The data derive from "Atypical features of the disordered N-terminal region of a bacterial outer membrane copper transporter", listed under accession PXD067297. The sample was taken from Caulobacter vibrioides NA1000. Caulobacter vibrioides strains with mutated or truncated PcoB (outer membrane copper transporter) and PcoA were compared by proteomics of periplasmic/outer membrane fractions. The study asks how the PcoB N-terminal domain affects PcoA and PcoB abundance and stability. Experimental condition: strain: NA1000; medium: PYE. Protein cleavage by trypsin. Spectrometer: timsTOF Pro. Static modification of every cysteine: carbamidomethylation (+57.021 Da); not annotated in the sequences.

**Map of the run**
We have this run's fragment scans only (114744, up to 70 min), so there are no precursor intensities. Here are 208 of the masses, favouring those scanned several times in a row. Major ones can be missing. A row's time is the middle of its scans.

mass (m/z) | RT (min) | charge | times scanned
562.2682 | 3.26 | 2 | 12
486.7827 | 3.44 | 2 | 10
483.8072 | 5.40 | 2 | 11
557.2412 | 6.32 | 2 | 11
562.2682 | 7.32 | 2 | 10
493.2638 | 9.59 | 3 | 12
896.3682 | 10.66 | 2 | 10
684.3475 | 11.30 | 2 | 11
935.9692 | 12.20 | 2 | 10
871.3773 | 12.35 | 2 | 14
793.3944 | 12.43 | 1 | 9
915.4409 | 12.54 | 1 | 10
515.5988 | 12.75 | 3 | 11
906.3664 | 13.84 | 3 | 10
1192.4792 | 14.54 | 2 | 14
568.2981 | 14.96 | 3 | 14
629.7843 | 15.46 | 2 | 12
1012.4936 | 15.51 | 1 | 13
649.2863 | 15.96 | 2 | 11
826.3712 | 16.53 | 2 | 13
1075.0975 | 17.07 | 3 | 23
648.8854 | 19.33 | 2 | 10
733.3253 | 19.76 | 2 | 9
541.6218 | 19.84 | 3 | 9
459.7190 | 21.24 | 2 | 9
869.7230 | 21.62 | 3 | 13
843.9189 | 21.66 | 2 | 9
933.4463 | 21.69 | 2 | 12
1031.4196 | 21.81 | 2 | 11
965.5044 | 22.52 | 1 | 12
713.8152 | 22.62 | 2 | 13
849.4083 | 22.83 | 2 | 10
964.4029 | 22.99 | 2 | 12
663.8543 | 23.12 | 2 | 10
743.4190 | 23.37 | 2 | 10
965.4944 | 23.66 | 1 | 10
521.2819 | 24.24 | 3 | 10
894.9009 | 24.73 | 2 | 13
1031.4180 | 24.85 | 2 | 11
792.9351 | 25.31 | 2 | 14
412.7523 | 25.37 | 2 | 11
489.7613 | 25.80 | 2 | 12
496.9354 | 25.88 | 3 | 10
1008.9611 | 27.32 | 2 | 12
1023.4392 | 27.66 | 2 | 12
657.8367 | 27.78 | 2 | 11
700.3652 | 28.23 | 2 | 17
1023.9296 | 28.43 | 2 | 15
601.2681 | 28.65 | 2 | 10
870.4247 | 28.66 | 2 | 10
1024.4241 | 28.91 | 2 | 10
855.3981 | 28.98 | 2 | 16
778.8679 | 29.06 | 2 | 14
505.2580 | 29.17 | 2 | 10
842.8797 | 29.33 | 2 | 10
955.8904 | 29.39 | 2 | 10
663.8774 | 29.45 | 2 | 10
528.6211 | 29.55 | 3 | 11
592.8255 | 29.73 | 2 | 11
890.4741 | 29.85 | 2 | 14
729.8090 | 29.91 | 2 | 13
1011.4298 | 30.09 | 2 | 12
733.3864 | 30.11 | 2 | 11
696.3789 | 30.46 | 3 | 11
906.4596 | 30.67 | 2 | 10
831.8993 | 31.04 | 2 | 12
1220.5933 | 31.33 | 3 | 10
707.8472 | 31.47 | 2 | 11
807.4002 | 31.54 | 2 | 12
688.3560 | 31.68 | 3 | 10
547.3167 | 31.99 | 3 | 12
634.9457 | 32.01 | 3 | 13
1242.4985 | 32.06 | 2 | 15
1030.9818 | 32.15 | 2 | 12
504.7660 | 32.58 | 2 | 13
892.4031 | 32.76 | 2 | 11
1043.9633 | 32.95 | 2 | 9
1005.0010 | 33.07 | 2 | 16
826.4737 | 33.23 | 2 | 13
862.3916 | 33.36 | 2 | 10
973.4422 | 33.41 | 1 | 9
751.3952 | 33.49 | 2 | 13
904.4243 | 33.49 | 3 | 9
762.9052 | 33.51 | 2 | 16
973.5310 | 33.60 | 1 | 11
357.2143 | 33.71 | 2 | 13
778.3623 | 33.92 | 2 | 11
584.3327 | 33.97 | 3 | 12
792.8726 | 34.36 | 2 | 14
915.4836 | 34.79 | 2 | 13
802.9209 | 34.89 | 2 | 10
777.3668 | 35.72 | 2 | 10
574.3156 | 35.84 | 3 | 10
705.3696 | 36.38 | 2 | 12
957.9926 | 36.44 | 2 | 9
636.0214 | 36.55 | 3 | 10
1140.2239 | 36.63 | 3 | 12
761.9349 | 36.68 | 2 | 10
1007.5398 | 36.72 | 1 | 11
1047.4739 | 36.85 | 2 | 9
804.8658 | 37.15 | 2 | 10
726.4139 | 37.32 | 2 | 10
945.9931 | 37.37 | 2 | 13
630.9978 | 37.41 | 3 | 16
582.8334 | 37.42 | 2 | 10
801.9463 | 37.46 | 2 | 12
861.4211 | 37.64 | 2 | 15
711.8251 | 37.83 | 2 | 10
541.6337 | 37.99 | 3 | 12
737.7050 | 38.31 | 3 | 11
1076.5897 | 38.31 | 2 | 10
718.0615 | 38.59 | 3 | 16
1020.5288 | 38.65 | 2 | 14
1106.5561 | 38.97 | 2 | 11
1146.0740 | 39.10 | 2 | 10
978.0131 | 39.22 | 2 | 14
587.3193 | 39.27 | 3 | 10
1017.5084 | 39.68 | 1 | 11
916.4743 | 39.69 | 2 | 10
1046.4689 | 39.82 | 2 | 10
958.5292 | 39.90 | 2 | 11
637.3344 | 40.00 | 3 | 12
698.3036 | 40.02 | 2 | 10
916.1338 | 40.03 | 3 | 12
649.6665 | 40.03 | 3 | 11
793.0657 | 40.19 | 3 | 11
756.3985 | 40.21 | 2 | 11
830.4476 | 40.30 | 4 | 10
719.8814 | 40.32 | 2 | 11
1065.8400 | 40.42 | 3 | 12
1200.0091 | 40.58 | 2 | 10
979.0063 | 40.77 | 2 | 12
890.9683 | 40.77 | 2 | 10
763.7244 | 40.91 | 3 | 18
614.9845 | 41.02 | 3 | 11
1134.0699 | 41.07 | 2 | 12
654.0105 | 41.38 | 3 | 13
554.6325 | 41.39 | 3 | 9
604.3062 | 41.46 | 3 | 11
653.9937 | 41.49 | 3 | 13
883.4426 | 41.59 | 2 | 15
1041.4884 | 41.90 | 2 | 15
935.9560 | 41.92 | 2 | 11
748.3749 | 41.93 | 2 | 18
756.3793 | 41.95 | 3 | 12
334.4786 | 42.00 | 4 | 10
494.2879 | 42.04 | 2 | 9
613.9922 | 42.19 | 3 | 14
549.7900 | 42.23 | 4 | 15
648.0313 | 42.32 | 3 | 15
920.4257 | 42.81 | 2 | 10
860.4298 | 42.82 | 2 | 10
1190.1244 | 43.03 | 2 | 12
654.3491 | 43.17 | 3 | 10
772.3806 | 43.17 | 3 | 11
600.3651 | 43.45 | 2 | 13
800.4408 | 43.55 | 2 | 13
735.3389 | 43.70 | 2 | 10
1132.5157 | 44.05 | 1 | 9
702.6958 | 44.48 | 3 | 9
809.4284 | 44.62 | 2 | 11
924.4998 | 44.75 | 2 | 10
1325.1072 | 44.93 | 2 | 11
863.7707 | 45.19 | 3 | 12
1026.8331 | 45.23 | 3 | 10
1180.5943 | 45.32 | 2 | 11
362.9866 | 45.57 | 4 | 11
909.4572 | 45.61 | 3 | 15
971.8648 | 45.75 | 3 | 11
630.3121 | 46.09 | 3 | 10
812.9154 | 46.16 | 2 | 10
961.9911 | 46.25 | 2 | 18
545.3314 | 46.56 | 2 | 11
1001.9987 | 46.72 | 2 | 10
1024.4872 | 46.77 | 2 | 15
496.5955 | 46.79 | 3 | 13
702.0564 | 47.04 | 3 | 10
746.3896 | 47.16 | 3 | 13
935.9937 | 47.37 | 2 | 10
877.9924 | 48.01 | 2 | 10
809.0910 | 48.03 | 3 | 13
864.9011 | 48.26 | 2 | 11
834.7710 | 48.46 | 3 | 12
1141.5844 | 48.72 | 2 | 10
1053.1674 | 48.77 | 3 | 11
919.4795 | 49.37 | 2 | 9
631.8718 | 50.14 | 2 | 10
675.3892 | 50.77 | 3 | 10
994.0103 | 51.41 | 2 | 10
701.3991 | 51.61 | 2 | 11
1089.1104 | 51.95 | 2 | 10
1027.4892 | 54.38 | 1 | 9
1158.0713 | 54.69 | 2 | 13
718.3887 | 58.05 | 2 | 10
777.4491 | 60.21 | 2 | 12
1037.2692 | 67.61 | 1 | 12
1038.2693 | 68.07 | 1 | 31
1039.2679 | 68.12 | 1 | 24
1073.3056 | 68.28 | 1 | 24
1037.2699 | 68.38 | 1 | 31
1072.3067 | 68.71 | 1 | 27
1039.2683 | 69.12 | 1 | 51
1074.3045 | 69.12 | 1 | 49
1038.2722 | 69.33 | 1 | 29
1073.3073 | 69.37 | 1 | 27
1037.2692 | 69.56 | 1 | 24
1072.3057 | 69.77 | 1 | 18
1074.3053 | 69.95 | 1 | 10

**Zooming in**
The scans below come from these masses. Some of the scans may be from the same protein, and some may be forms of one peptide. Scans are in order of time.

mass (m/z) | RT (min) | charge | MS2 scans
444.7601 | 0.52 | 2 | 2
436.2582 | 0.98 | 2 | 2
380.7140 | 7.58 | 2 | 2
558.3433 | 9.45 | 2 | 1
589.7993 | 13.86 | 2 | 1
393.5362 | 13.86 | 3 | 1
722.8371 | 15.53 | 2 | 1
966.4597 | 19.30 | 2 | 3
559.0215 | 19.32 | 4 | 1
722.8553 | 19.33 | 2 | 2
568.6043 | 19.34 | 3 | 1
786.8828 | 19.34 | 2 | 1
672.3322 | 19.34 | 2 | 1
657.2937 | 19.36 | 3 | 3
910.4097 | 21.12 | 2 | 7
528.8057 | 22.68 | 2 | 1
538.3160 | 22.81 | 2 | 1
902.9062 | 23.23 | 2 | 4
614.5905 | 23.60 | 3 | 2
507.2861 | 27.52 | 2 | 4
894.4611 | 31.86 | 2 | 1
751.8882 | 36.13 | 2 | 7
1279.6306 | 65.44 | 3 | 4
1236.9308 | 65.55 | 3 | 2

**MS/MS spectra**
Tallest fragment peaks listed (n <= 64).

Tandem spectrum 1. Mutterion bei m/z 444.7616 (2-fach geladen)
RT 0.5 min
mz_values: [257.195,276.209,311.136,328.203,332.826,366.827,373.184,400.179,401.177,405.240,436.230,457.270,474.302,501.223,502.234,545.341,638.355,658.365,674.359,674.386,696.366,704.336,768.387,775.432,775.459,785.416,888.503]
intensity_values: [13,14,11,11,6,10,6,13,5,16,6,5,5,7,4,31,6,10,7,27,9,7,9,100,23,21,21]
Peptide: LTEAQAKK
Match probability: 99%
Could also be: none close
Peak identities: 474.302 -> y(4)+, 545.341 -> y(5)+ +A, 674.386 -> y(6)+ +E, 775.432 -> y(7)+ +T, 257.195 -> y(2)-H2O+, 457.270 -> y(4)-NH3+

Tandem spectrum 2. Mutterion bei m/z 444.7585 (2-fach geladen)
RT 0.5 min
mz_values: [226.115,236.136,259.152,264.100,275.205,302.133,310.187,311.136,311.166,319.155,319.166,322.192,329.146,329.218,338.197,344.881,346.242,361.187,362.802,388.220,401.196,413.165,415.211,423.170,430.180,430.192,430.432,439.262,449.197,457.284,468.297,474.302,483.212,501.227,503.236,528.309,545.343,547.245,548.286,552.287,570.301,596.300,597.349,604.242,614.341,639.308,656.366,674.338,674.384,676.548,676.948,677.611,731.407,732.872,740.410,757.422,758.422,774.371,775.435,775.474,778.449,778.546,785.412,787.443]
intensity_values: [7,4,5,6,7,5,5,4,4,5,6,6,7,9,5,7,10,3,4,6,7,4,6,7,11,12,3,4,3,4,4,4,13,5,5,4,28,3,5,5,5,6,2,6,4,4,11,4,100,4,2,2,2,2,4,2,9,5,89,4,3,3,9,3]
Same precursor as scan 1 and at about the same time. The peaks in common include that scan's y(4)+, y(5)+, y(6)+ and y(7)+.
Peptide: LTEAQAKK
Match probability: 99%
Could also be: none close
Peak identities: 275.205 -> y(2)+ +KK, 346.242 -> y(3)+ +A, 474.302 -> y(4)+ +Q, 545.343 -> y(5)+ +A, 674.384 -> y(6)+ +E, 775.435 -> y(7)+ +T, 388.220 -> y(7)++, 415.211 -> b(4)+, 329.218 -> y(3)-NH3+, 457.284 -> y(4)-NH3+, 528.309 -> y(5)-NH3+, 656.366 -> y(6)-H2O+, 757.422 -> y(7)-H2O+, 596.300 -> b(6)-H2O+, 302.133 -> TEA internal, 311.136 -> EAQ-H2O internal, 329.146 -> EAQ internal, 430.192 -> TEAQ internal

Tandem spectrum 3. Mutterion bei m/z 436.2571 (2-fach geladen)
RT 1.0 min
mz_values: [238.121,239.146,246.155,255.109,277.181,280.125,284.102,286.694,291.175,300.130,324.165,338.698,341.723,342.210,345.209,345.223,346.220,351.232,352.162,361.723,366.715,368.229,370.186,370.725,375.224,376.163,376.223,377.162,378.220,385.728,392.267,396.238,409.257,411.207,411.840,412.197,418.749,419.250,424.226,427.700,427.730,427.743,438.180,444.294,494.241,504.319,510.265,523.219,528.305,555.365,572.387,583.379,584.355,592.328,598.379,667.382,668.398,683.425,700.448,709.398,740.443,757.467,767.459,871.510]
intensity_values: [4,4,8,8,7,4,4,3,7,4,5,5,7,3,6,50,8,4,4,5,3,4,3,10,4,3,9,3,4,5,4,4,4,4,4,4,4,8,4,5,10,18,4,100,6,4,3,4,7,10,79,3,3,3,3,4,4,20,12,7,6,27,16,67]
Peptide: NGQKVVAR
Match probability: 99%
Could also be: none close
Peak identities: 246.155 -> y(2)+ +AR, 345.223 -> y(3)+ +V, 444.294 -> y(4)+ +V, 572.387 -> y(5)+ +K, 286.694 -> y(5)++, 700.448 -> y(6)+ +Q, 757.467 -> y(7)+ +G, 300.130 -> b(3)+ +NGQ, 555.365 -> y(5)-NH3+, 683.425 -> y(6)-NH3+, 342.210 -> y(6)-NH3++, 740.443 -> y(7)-NH3+, 370.725 -> y(7)-NH3++, 510.265 -> b(5)-NH3+, 427.743 -> p-NH3++, 871.510 -> p+

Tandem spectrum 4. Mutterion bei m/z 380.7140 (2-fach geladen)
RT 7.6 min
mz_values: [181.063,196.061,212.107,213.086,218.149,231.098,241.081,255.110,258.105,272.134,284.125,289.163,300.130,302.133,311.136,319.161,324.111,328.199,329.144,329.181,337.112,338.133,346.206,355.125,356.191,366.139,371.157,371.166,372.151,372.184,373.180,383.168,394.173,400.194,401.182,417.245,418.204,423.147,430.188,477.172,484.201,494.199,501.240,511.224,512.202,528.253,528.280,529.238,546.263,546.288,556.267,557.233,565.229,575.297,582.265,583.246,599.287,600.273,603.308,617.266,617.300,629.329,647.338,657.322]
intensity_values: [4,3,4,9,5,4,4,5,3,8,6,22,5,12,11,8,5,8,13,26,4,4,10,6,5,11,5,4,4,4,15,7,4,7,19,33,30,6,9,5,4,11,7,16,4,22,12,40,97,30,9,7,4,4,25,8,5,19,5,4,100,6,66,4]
Against scan 2, this peptide measures about 128.09 Da lighter. Shifted by that mass: that scan's y(3)+ to 218.149 (y(2)+ here), y(4)+ to 346.206 (y(3)+ here), y(5)+ to 417.245 (y(4)+ here), y(6)+ to 546.288 (y(5)+ here), y(7)+ to 647.338 (y(6)+ here).
Peptide: LTEAQAK
Match probability: 99%
Could also be: none close
Peak identities: 218.149 -> y(2)+ +AK, 346.206 -> y(3)+ +Q, 417.245 -> y(4)+ +A, 546.288 -> y(5)+ +E, 647.338 -> y(6)+ +T, 328.199 -> y(3)-H2O+, 329.181 -> y(3)-NH3+, 528.280 -> y(5)-H2O+, 629.329 -> y(6)-H2O+, 284.125 -> TEA-H2O internal, 302.133 -> TEA internal, 311.136 -> EAQ-H2O internal, 329.144 -> EAQ internal

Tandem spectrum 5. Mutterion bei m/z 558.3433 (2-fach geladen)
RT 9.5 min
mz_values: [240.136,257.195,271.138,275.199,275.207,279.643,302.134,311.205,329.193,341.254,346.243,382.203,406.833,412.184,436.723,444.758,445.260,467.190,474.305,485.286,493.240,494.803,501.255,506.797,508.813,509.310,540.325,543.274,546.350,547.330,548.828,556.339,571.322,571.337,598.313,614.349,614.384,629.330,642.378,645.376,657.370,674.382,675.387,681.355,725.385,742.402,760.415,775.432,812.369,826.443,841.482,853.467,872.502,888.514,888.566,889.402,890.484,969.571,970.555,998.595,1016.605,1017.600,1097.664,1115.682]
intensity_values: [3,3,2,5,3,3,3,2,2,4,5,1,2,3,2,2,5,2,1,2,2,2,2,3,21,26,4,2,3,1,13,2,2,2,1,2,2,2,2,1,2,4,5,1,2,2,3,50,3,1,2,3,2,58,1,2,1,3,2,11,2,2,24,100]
Against scan 1, this peptide measures about 227.16 Da heavier. Shared peaks include scan 1's y(4)+, y(6)+ and y(7)+.
Peptide: VKLTEAQAKK
Match probability: 99%
Could also be: none close
Peak identities: 275.207 -> y(2)+ +KK, 346.243 -> y(3)+ +A, 474.305 -> y(4)+ +Q, 674.382 -> y(6)+ +EA, 775.432 -> y(7)+ +T, 888.514 -> y(8)+ +L, 444.758 -> y(8)++, 1016.605 -> y(9)+ +K, 508.813 -> y(9)++, 341.254 -> b(3)+ +VKL, 571.337 -> b(5)+ +TE, 642.378 -> b(6)+ +A, 841.482 -> b(8)+ +QA, 969.571 -> b(9)+ +K, 485.286 -> b(9)++, 257.195 -> y(2)-H2O+, 998.595 -> y(9)-H2O+, 614.384 -> a(6)+, 1115.682 -> p+, 271.138 -> AQA internal, 302.134 -> TEA internal, 509.310 -> y(9)++ M+1, 1017.600 -> y(9)+ M+1

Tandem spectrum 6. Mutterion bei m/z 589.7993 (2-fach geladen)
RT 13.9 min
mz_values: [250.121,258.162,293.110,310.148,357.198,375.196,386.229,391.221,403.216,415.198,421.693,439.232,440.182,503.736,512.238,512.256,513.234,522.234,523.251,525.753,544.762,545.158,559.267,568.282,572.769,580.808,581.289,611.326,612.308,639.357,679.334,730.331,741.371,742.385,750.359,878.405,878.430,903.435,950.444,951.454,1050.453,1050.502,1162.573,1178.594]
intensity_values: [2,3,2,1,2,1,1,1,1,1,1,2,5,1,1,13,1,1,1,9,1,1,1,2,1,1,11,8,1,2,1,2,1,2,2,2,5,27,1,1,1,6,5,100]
Peptide: KFYEVHAER
Match probability: 99%
Could also be: none close
Peak identities: 375.196 -> y(3)+ +AER, 512.256 -> y(4)+ +H, 611.326 -> y(5)+ +V, 903.435 -> y(7)+ +YE, 1050.502 -> y(8)+ +F, 525.753 -> y(8)++, 439.232 -> b(3)+ +KFY, 568.282 -> b(4)+ +E, 258.162 -> b(2)-H2O+, 581.289 -> p-NH3++, 1178.594 -> p+, 440.182 -> FYE internal

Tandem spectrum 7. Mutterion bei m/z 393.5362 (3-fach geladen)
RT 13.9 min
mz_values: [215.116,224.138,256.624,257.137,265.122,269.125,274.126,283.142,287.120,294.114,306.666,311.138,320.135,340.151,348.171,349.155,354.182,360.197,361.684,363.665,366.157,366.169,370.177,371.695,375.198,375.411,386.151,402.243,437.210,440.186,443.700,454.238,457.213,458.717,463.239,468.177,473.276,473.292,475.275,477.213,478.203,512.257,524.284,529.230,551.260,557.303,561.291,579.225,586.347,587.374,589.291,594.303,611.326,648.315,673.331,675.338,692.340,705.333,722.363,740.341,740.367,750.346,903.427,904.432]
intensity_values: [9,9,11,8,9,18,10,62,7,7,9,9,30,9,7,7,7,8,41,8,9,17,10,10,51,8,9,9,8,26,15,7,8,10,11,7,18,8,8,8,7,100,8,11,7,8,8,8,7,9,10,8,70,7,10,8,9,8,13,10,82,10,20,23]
Same neutral mass as scan 6, at another charge and at about the same time. Shared peaks include scan 6's y(3)+, y(4)+, y(5)+ and y(7)+.
Peptide: KFYEVHAER
Match probability: 98%
Could also be: none close
Peak identities: 375.198 -> y(3)+ +AER, 512.257 -> y(4)+ +H, 611.326 -> y(5)+ +V, 740.367 -> y(6)+ +E, 903.427 -> y(7)+ +Y, 594.303 -> y(5)-NH3+, 722.363 -> y(6)-H2O+, 361.684 -> y(6)-H2O++, 283.142 -> FY-CO internal, 311.138 -> FY internal, 904.432 -> y(7)+ M+1

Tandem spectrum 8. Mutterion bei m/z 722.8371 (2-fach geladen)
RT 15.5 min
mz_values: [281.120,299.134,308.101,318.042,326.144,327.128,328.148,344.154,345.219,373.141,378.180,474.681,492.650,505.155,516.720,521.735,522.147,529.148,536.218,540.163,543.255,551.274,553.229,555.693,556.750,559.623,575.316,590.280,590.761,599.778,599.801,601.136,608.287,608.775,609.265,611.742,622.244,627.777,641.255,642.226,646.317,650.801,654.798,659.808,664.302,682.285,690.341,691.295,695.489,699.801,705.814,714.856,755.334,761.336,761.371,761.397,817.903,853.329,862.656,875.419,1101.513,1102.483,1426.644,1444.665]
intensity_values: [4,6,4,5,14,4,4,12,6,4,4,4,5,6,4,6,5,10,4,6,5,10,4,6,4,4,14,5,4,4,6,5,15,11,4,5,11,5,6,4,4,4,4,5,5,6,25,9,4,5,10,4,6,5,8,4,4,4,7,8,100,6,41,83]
Peptide: GATNPENADEGTIR
Match probability: 90%
Could also be: none close
Peak identities: 575.316 -> y(5)+, 690.341 -> y(6)+ +D, 761.371 -> y(7)+ +A, 875.419 -> y(8)+ +N, 1101.513 -> y(10)+ +PE, 608.287 -> y(11)++ +N, 344.154 -> b(4)+, 755.334 -> b(8)+, 599.778 -> y(11)-NH3++, 326.144 -> b(4)-H2O+, 327.128 -> b(4)-NH3+, 553.229 -> b(6)-NH3+, 853.329 -> b(9)-NH3+, 1444.665 -> p+

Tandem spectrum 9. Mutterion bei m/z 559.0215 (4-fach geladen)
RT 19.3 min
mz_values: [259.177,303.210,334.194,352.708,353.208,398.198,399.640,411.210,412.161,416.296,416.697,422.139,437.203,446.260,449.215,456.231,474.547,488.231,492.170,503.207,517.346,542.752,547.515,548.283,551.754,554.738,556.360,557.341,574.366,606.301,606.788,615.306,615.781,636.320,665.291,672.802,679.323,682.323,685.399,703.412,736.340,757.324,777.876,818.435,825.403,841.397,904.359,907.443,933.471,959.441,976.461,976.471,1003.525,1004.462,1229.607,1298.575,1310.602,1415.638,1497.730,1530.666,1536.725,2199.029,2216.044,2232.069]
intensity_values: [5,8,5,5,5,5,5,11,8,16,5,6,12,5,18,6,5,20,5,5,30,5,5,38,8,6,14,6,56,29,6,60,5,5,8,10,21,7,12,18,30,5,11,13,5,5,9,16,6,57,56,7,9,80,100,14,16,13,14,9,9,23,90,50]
Peptide: YREVMGAT[Dehydrated]NPENADEGTIRK
Match probability: 85%
Could also be: none close
Peak identities: 303.210 -> y(2)+ +RK, 416.296 -> y(3)+ +I, 517.346 -> y(4)+ +T, 259.177 -> y(4)++, 574.366 -> y(5)+ +G, 703.412 -> y(6)+ +E, 818.435 -> y(7)+ +D, 1003.525 -> y(9)+ +NA, 1229.607 -> y(11)+ +PE, 615.306 -> y(11)++, 1497.730 -> y(14)+ +AT[Dehydrated]N, 777.876 -> y(15)++ +G, 449.215 -> b(3)+ +YRE, 548.283 -> b(4)+ +V, 679.323 -> b(5)+ +M, 736.340 -> b(6)+ +G, 1004.462 -> b(9)+ +AT[Dehydrated]N, 615.781 -> b(11)++ +PE, 672.802 -> b(12)++ +N, 1415.638 -> b(13)+ +A, 1530.666 -> b(14)+ +D, 556.360 -> y(5)-H2O+, 557.341 -> y(5)-NH3+, 685.399 -> y(6)-H2O+, 606.301 -> y(11)-H2O++, 1536.725 -> y(15)-H2O+, 437.203 -> b(8)-NH3++, 542.752 -> b(10)-NH3++, 757.324 -> b(14)-NH3++, 976.471 -> a(9)+

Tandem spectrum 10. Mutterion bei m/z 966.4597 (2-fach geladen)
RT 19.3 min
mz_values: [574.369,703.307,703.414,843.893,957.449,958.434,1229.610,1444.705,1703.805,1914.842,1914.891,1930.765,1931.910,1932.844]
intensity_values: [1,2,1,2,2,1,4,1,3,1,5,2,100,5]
Against scan 9, the neutral mass is about 301.15 Da lighter. Recurring here: that scan's y(5)+, y(6)+ and y(11)+. Moved by the same mass: scan 9's b(9)+ to 703.307 (b(7)+ here).
Peptide: EVMGATNPENADEGTIRK
Match probability: 90%
Could also be: none close
Peak identities: 574.369 -> y(5)+, 703.414 -> y(6)+ +E, 1229.610 -> y(11)+, 1444.705 -> y(13)+ +TN, 1703.805 -> y(16)+ +MGA, 703.307 -> b(7)+, 843.893 -> y(16)-NH3++, 957.449 -> p-H2O++, 1931.910 -> p+

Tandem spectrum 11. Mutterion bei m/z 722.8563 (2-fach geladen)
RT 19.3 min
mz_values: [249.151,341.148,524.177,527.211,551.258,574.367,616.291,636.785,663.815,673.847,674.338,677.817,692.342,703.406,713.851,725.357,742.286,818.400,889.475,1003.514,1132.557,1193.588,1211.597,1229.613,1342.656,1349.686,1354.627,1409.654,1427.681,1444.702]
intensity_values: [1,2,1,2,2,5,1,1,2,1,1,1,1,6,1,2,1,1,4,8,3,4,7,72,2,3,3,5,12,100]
Compared with scan 10, the neutral mass is about 487.21 Da lighter. The peaks in common include that scan's y(5)+, y(6)+ and y(11)+.
Peptide: TNPENADEGTIRK
Match probability: 99%
Could also be: none close
Peak identities: 574.367 -> y(5)+, 703.406 -> y(6)+ +E, 889.475 -> y(8)+ +AD, 1003.514 -> y(9)+ +N, 1132.557 -> y(10)+ +E, 1229.613 -> y(11)+ +P, 742.286 -> b(7)+, 1211.597 -> y(11)-H2O+, 663.815 -> y(12)-NH3++, 713.851 -> p-H2O++, 1444.702 -> p+, 527.211 -> PENAD internal

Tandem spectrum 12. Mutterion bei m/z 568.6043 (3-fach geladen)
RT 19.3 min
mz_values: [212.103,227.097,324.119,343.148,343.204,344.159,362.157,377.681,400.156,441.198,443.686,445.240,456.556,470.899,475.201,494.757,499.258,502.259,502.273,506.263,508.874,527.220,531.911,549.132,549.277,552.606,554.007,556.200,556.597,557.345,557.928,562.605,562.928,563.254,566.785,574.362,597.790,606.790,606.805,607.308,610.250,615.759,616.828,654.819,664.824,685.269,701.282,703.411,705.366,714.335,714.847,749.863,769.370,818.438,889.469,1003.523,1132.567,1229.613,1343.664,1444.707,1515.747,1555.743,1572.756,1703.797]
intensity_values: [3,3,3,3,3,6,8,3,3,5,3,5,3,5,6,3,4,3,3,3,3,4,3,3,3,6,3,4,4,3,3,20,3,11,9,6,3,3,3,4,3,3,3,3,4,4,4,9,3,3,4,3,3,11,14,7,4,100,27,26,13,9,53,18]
Relative to scan 10, the neutral mass is about 228.11 Da lighter. The peaks in common include scan 10's y(5)+, y(6)+, y(11)+ and y(13)+. Shifted by that mass: that scan's b(7)+ to 475.201 (b(5)+ here).
Peptide: MGATNPENADEGTIRK
Match probability: 99%
Could also be: none close
Peak identities: 574.362 -> y(5)+, 703.411 -> y(6)+ +E, 818.438 -> y(7)+ +D, 889.469 -> y(8)+ +A, 445.240 -> y(8)++, 1003.523 -> y(9)+ +N, 502.259 -> y(9)++, 1132.567 -> y(10)+ +E, 566.785 -> y(10)++, 1229.613 -> y(11)+ +P, 1343.664 -> y(12)+ +N, 1444.707 -> y(13)+ +T, 1515.747 -> y(14)+ +A, 1572.756 -> y(15)+ +G, 475.201 -> b(5)+, 701.282 -> b(7)+ +PE, 557.345 -> y(5)-NH3+, 343.204 -> y(6)-H2O++, 606.790 -> y(11)-NH3++, 714.335 -> y(13)-NH3++, 749.863 -> y(14)-NH3++, 1555.743 -> y(15)-NH3+, 343.148 -> b(4)-H2O+, 562.605 -> p-H2O+++, 562.928 -> p-NH3+++, 1703.797 -> p+, 212.103 -> NP internal, 344.159 -> GATN internal

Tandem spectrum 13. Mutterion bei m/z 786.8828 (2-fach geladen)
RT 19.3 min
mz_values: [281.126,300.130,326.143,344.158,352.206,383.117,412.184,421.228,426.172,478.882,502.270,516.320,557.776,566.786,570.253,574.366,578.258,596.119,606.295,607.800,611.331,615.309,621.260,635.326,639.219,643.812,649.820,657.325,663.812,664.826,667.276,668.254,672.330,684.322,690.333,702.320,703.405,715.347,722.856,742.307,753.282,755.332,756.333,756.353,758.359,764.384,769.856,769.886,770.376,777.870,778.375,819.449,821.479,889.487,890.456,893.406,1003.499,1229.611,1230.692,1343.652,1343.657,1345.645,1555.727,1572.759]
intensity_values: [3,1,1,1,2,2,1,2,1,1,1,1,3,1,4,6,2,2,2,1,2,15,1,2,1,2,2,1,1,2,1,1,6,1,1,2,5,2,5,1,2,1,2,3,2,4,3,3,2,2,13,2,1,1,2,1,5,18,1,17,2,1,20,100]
Relative to scan 11, this peptide measures about 128.05 Da heavier. Shared peaks include that scan's y(5)+, y(6)+, y(8)+ and y(11)+.
Peptide: GATNPENADEGTIRK
Match probability: 99%
Could also be: none close
Peak identities: 574.366 -> y(5)+, 703.405 -> y(6)+ +E, 889.487 -> y(8)+ +AD, 502.270 -> y(9)++ +N, 566.786 -> y(10)++ +E, 1229.611 -> y(11)+ +P, 615.309 -> y(11)++, 1343.657 -> y(12)+ +N, 672.330 -> y(12)++, 722.856 -> y(13)++ +T, 344.158 -> b(4)+, 570.253 -> b(6)+ +PE, 755.332 -> b(8)+ +NA, 557.776 -> y(10)-H2O++, 606.295 -> y(11)-H2O++, 663.812 -> y(12)-NH3++, 326.143 -> b(4)-H2O+, 667.276 -> b(7)-NH3+, 777.870 -> p-H2O++, 778.375 -> p-NH3++, 1572.759 -> p+, 412.184 -> PENA internal

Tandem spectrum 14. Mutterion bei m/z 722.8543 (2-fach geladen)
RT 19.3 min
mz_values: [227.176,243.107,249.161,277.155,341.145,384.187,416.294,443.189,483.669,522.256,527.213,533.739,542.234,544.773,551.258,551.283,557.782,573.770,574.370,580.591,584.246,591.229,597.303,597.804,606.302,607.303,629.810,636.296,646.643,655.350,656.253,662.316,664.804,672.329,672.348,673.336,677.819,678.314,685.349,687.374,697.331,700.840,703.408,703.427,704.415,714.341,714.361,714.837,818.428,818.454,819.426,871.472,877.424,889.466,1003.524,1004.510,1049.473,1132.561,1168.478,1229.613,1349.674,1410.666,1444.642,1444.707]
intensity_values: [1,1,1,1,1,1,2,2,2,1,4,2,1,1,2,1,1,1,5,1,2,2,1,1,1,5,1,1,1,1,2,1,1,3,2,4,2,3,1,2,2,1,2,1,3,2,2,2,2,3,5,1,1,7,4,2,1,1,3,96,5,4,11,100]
Same precursor as scan 11 and at about the same time. Recurring here: that scan's y(5)+, y(6)+, y(8)+, y(9)+, y(10)+ and y(11)+.
Peptide: TNPENADEGTIRK
Match probability: 99%
Could also be: none close
Peak identities: 416.294 -> y(3)+ +IRK, 574.370 -> y(5)+ +GT, 703.408 -> y(6)+ +E, 818.428 -> y(7)+ +D, 889.466 -> y(8)+ +A, 1003.524 -> y(9)+ +N, 1132.561 -> y(10)+ +E, 1229.613 -> y(11)+ +P, 672.329 -> y(12)++ +N, 871.472 -> y(8)-H2O+, 557.782 -> y(10)-H2O++, 606.302 -> y(11)-H2O++, 714.341 -> p-NH3++, 1444.707 -> p+, 341.145 -> NPE internal, 527.213 -> PENAD internal, 656.253 -> PENADE internal, 714.837 -> p-NH3++ M+1

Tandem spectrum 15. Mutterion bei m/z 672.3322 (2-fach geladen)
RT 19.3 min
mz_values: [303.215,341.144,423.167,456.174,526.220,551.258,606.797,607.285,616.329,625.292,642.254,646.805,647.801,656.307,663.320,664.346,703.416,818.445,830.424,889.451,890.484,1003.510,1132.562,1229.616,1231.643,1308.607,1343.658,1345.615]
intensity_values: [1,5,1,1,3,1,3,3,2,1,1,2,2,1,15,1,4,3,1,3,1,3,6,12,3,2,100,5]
Against scan 14, the neutral mass is about 101.04 Da lighter. The peaks in common include that scan's y(6)+, y(7)+, y(9)+, y(10)+ and y(11)+.
Peptide: NPENADEGTIRK
Match probability: 99%
Could also be: none close
Peak identities: 303.215 -> y(2)+ +RK, 703.416 -> y(6)+, 818.445 -> y(7)+ +D, 1003.510 -> y(9)+ +NA, 1132.562 -> y(10)+ +E, 1229.616 -> y(11)+ +P, 341.144 -> b(3)+ +NPE, 526.220 -> b(5)+ +NA, 606.797 -> y(11)-NH3++, 663.320 -> p-H2O++, 1343.658 -> p+

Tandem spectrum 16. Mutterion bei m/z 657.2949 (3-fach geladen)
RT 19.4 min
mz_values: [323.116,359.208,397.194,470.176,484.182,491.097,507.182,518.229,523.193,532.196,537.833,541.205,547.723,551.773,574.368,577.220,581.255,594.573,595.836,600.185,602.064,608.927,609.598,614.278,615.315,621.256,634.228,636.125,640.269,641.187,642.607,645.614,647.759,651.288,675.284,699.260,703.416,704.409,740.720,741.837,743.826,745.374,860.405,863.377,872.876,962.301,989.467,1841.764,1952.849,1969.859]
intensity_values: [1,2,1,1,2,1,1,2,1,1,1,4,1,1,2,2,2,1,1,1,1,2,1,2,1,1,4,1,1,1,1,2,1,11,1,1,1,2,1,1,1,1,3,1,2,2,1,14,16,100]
Peptide: EVMGATNPENADEGTIRK with a potassium ion in place of a proton (+37.956 Da); the site is not settled
Match probability: 40%
Could also be: none close
Peak identities: 574.368 -> y(5)+, 703.416 -> y(6)+ +E, 741.837 -> y(13)++, 581.255 -> y(16)+++ +MGA, 614.278 -> y(17)+++ +V, 651.288 -> p-H2O+++, 1969.859 -> p+

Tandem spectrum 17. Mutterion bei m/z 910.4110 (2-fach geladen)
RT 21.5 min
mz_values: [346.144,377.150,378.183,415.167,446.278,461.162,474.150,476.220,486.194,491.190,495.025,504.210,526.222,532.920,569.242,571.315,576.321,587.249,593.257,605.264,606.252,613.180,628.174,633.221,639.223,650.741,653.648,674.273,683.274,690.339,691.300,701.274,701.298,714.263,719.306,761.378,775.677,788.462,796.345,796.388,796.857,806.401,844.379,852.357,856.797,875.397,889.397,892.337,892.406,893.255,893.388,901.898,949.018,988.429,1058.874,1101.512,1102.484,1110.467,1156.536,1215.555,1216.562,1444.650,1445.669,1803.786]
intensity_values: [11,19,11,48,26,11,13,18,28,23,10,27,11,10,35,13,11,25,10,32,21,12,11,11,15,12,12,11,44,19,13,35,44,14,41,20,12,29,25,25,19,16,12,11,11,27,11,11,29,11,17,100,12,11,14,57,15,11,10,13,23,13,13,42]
Against scan 8, the neutral mass is about 375.15 Da heavier. Shared peaks include scan 8's y(6)+, y(7)+ and y(10)+. Shifted by that mass: scan 8's b(4)+ to 719.306 (b(7)+ here).
Peptide: EVM[Oxidation]GATNPENADEGTIR
Match probability: 99%
Could also be: none close
Peak identities: 446.278 -> y(4)+, 690.339 -> y(6)+ +DE, 761.378 -> y(7)+ +A, 1101.512 -> y(10)+ +PEN, 1215.555 -> y(11)+ +N, 1444.650 -> y(14)+ +GAT, 796.345 -> y(15)++ +M[Oxidation], 504.210 -> b(5)+, 605.264 -> b(6)+ +T, 719.306 -> b(7)+ +N, 415.167 -> b(4)-H2O+, 486.194 -> b(5)-H2O+, 587.249 -> b(6)-H2O+, 701.298 -> b(7)-H2O+, 901.898 -> p-NH3++, 377.150 -> M[Oxidation]GAT internal

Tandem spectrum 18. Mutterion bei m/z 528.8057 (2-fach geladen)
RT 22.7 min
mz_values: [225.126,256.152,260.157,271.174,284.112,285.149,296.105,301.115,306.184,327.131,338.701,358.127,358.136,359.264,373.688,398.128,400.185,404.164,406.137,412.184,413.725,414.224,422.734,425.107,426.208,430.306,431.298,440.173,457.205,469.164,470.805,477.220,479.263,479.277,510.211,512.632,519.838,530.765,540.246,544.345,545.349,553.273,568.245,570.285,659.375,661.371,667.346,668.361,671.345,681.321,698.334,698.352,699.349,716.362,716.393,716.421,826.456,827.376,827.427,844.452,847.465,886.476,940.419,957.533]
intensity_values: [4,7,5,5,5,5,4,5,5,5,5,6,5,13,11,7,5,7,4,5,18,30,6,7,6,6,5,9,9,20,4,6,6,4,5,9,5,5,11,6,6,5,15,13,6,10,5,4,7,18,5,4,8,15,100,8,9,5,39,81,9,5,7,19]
Peptide: VLQGDNAVLK
Match probability: 99%
Could also be: none close
Peak identities: 359.264 -> y(3)+ +VLK, 430.306 -> y(4)+ +A, 544.345 -> y(5)+ +N, 659.375 -> y(6)+ +D, 716.393 -> y(7)+ +G, 844.452 -> y(8)+ +Q, 422.734 -> y(8)++, 957.533 -> y(9)+ +L, 479.277 -> y(9)++, 698.352 -> b(7)+, 826.456 -> y(8)-H2O+, 827.427 -> y(8)-NH3+, 413.725 -> y(8)-H2O++, 414.224 -> y(8)-NH3++, 681.321 -> b(7)-NH3+, 301.115 -> QGD internal, 358.136 -> GDNA internal, 400.185 -> DNAV internal

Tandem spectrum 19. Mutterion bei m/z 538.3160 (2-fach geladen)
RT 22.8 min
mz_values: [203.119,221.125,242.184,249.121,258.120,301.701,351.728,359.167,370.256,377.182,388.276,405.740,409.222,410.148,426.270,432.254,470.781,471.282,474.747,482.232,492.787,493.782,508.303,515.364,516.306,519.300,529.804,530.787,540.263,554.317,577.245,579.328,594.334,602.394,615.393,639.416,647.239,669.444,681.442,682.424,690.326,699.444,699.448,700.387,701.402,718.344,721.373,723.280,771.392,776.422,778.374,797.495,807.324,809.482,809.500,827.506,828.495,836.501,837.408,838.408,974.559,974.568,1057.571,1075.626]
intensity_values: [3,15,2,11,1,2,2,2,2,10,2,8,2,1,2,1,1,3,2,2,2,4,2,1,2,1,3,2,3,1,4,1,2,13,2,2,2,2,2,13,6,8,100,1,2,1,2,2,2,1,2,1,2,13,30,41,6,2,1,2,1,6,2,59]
Peptide: TFQPSKLVR
Match probability: 99%
Could also be: none close
Peak identities: 515.364 -> y(4)+, 602.394 -> y(5)+ +S, 301.701 -> y(5)++, 699.448 -> y(6)+ +P, 827.506 -> y(7)+ +Q, 974.568 -> y(8)+ +F, 249.121 -> b(2)+ +TF, 377.182 -> b(3)+ +Q, 681.442 -> y(6)-H2O+, 682.424 -> y(6)-NH3+, 809.500 -> y(7)-H2O+, 405.740 -> y(7)-NH3++, 359.167 -> b(3)-H2O+, 221.125 -> a(2)+, 529.804 -> p-NH3++, 1075.626 -> p+, 242.184 -> KL internal, 426.270 -> PSKL internal

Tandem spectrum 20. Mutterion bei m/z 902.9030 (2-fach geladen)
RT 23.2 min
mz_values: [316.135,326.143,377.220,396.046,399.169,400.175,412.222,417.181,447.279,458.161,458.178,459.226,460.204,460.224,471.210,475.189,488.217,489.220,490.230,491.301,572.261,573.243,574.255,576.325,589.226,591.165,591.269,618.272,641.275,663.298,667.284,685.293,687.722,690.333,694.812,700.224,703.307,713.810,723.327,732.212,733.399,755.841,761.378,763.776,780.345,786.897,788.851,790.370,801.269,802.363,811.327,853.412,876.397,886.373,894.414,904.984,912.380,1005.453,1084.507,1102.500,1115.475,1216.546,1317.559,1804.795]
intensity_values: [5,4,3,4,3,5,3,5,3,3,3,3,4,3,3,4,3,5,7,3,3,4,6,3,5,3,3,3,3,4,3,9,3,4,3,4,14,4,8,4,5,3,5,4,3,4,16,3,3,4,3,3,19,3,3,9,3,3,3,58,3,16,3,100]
Compared with scan 17, the neutral mass is about 15.02 Da lighter. Shared peaks include scan 17's y(6)+ and y(7)+. Moved by the same mass, divided by the ion's charge: that scan's y(15)++ to 788.851.
Peptide: EVMGATNPEN[Deamidated]ADEGTIR
Match probability: 99%
Could also be: none close
Peak identities: 690.333 -> y(6)+, 761.378 -> y(7)+ +A, 876.397 -> y(8)+ +N[Deamidated], 1005.453 -> y(9)+ +E, 1102.500 -> y(10)+ +P, 1216.546 -> y(11)+ +N, 694.812 -> y(13)++ +AT, 723.327 -> y(14)++ +G, 788.851 -> y(15)++ +M, 417.181 -> b(4)+, 488.217 -> b(5)+ +A, 703.307 -> b(7)+ +TN, 1115.475 -> b(11)+, 1084.507 -> y(10)-H2O+, 780.345 -> y(15)-NH3++, 399.169 -> b(4)-H2O+, 685.293 -> b(7)-H2O+, 912.380 -> b(9)-NH3+, 460.224 -> a(5)+, 1804.795 -> p+

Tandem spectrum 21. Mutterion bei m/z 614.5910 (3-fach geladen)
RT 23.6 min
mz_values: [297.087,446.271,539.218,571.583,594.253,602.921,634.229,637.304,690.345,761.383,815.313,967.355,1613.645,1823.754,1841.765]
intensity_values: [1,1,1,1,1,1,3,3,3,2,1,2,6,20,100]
Peptide: EVMGATNPENADEGTIR, carrying a calcium ion in place of two protons (+37.947 Da) at an undetermined site
Match probability: 40%
Could also be: none close
Peak identities: 446.271 -> y(4)+, 690.345 -> y(6)+ +DE, 761.383 -> y(7)+ +A, 571.583 -> y(16)+++, 967.355 -> b(9)+, 1841.765 -> p+

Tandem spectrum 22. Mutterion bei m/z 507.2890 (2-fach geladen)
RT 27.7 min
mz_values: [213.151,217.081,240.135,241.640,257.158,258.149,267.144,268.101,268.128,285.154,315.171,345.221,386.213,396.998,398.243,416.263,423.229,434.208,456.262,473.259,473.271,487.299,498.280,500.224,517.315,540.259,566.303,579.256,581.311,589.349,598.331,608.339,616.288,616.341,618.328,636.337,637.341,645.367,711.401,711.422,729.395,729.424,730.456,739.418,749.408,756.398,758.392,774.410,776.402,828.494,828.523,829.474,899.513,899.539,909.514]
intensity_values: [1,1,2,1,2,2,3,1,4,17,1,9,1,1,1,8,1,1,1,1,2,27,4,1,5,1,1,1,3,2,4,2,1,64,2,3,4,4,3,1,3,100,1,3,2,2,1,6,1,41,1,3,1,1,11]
Peptide: NAVIEAAGLR
Match probability: 99%
Could also be: none close
Peak identities: 345.221 -> y(3)+ +GLR, 416.263 -> y(4)+ +A, 487.299 -> y(5)+ +A, 616.341 -> y(6)+ +E, 729.424 -> y(7)+ +I, 828.494 -> y(8)+ +V, 899.539 -> y(9)+ +A, 285.154 -> b(3)+ +NAV, 398.243 -> b(4)+ +I, 598.331 -> y(6)-H2O+, 711.422 -> y(7)-H2O+, 267.144 -> b(3)-H2O+, 268.128 -> b(3)-NH3+, 257.158 -> a(3)+, 498.280 -> p-H2O++

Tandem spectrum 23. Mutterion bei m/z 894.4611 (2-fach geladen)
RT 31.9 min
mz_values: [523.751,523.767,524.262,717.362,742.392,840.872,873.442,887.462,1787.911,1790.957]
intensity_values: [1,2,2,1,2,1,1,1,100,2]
Peptide: IITLEGDLTDEQRER
Match probability: 60%
Could also be: none close
Peak identities: 717.362 -> y(5)+, 523.767 -> y(8)++ +LTD, 742.392 -> b(7)+, 1787.911 -> p+

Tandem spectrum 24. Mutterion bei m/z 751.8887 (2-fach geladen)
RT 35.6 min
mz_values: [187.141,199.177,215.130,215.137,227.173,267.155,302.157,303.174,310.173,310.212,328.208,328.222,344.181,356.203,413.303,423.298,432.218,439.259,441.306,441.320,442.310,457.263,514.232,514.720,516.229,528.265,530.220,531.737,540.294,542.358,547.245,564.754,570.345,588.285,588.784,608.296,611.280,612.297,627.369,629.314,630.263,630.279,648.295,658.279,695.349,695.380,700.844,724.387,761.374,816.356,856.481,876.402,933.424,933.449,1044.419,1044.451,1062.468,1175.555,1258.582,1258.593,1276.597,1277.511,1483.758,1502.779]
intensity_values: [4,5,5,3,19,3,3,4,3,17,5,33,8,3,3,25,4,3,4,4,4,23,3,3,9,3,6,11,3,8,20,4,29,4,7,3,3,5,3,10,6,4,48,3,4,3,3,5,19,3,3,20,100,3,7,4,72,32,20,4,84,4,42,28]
Peptide: IITLEGDLTDEQR
Match probability: 99%
Could also be: none close
Peak identities: 303.174 -> y(2)+ +QR, 432.218 -> y(3)+ +E, 547.245 -> y(4)+ +D, 648.295 -> y(5)+ +T, 761.374 -> y(6)+ +L, 876.402 -> y(7)+ +D, 933.424 -> y(8)+ +G, 1062.468 -> y(9)+ +E, 531.737 -> y(9)++, 1175.555 -> y(10)+ +L, 588.285 -> y(10)++, 1276.597 -> y(11)+ +T, 695.349 -> y(12)++ +I, 227.173 -> b(2)+ +II, 328.222 -> b(3)+ +T, 441.306 -> b(4)+ +L, 570.345 -> b(5)+ +E, 627.369 -> b(6)+ +G, 530.220 -> y(4)-NH3+, 630.279 -> y(5)-H2O+, 1044.451 -> y(9)-H2O+, 1258.593 -> y(11)-H2O+, 310.212 -> b(3)-H2O+, 423.298 -> b(4)-H2O+, 724.387 -> b(7)-H2O+, 199.177 -> a(2)+, 215.137 -> IT internal, 344.181 -> TLE internal, 457.263 -> ITLE internal

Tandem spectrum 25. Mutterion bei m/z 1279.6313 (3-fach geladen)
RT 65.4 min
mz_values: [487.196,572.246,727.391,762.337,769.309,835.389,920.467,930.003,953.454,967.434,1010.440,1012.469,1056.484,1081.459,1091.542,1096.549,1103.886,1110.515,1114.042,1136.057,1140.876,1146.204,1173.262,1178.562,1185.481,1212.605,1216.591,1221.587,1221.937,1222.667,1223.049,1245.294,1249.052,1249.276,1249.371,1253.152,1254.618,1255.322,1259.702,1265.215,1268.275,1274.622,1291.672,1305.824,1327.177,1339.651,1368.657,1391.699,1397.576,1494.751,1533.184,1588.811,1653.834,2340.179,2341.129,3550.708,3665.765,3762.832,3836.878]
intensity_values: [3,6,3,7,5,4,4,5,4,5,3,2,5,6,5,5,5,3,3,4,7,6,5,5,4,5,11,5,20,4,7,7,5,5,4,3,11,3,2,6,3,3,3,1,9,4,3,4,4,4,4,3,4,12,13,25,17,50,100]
Peptide: KLFALSIGENSVHGSDSLENAGIEIAQFFTEDEIVG
Match probability: 90%
Could also be: none close
Peak identities: 762.337 -> y(7)+, 1056.484 -> y(9)+ +FF, 1368.657 -> y(12)+ +IAQ, 1259.702 -> b(12)+, 727.391 -> b(14)++ +HG, 1114.042 -> b(22)++, 2340.179 -> b(23)+ +I, 1291.672 -> b(25)++ +EI, 1327.177 -> b(26)++ +A, 1588.811 -> b(30)++, 3836.878 -> p+

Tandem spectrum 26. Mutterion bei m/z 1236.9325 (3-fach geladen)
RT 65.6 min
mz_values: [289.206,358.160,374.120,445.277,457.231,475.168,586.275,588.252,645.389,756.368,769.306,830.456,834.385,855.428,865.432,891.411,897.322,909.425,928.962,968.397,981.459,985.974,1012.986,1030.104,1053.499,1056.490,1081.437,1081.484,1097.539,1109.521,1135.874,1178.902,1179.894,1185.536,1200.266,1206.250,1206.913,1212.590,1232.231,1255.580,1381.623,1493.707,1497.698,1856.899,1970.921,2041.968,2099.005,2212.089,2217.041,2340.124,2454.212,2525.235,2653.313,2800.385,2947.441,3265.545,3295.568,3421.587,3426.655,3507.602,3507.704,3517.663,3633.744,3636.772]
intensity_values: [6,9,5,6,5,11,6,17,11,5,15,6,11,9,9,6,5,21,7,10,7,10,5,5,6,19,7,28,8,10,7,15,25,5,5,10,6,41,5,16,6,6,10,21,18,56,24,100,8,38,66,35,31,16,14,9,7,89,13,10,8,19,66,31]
Peptide: LFALSIGENSVHGSDSLENAGIEIAQFFTEDEIVG
Match probability: 90%
Could also be: none close
Peak identities: 909.425 -> y(8)+, 1056.490 -> y(9)+ +F, 1255.580 -> y(11)+ +AQ, 1497.698 -> y(13)+ +EI, 445.277 -> b(4)+, 645.389 -> b(6)+ +SI, 1856.899 -> b(18)+, 928.962 -> b(18)++, 1970.921 -> b(19)+ +N, 985.974 -> b(19)++, 2041.968 -> b(20)+ +A, 2099.005 -> b(21)+ +G, 2212.089 -> b(22)+ +I, 2454.212 -> b(24)+ +EI, 2525.235 -> b(25)+ +A, 2653.313 -> b(26)+ +Q, 2800.385 -> b(27)+ +F, 2947.441 -> b(28)+ +F, 3421.587 -> b(32)+, 3633.744 -> b(34)+ +IV, 891.411 -> y(8)-H2O+, 855.428 -> b(17)-H2O++, 1012.986 -> b(20)-NH3++, 1097.539 -> b(22)-H2O++, 3517.663 -> b(33)-NH3+, 358.160 -> DEI internal, 374.120 -> EDE internal, 457.231 -> DEIV internal, 475.168 -> TEDE internal

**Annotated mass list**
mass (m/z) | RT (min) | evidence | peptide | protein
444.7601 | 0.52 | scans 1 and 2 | LTEAQAKK | ndk
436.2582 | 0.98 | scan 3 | NGQKVVAR | rpmH
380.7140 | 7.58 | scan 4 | LTEAQAK | ndk
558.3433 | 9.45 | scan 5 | VKLTEAQAKK | ndk
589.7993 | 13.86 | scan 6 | KFYEVHAER | ndk
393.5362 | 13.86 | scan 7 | KFYEVHAER | ndk
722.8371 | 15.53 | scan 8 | GATNPENADEGTIR | ndk
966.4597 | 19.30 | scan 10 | EVMGATNPENADEGTIRK | ndk
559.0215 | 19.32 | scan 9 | YREVMGAT[Dehydrated]NPENADEGTIRK | ndk
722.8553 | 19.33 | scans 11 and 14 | TNPENADEGTIRK | ndk
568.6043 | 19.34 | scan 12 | MGATNPENADEGTIRK | ndk
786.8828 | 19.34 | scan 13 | GATNPENADEGTIRK | ndk
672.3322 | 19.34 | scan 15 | NPENADEGTIRK | ndk
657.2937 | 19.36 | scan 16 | EVMGATNPENADEGTIRK plus a potassium ion in place of a proton (+37.956 Da), site not determined (only a guess) | ndk, if the peptide is right
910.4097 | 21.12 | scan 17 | EVM[Oxidation]GATNPENADEGTIR | ndk
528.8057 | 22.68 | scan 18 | VLQGDNAVLK | ndk
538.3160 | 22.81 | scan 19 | TFQPSKLVR | rpmH
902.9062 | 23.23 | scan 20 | EVMGATNPEN[Deamidated]ADEGTIR | ndk
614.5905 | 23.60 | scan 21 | EVMGATNPENADEGTIR plus a calcium ion in place of two protons (+37.947 Da), site not determined (only a guess) | ndk, if the peptide is right
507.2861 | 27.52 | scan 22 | NAVIEAAGLR | ndk
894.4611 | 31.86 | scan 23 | IITLEGDLTDEQRER (uncertain) | OsmC-related redox protein (A0A0H3CDX4), if the peptide is right
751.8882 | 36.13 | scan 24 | IITLEGDLTDEQR | OsmC-related redox protein (A0A0H3CDX4)
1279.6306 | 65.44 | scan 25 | KLFALSIGENSVHGSDSLENAGIEIAQFFTEDEIVG | ndk
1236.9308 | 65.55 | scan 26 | LFALSIGENSVHGSDSLENAGIEIAQFFTEDEIVG | ndk

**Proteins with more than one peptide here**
- Scans 1, 2, 4, 5, 6, 7, 8, 9, 10, 11, 12, 13, 14, 15, 17, 18, 20, 22, 25 and 26: 16 peptides of Nucleoside diphosphate kinase (ndk, B8GW43). These scans cover residues 23-32, 39-56 and 75-139 of its 139 residues. Scans 16 and 21 may belong here too.
- Scans 3 and 19: 2 peptides of Large ribosomal subunit protein bL34 (rpmH, B8H1F0). These scans cover residues 4-12 and 26-33 of its 44 residues.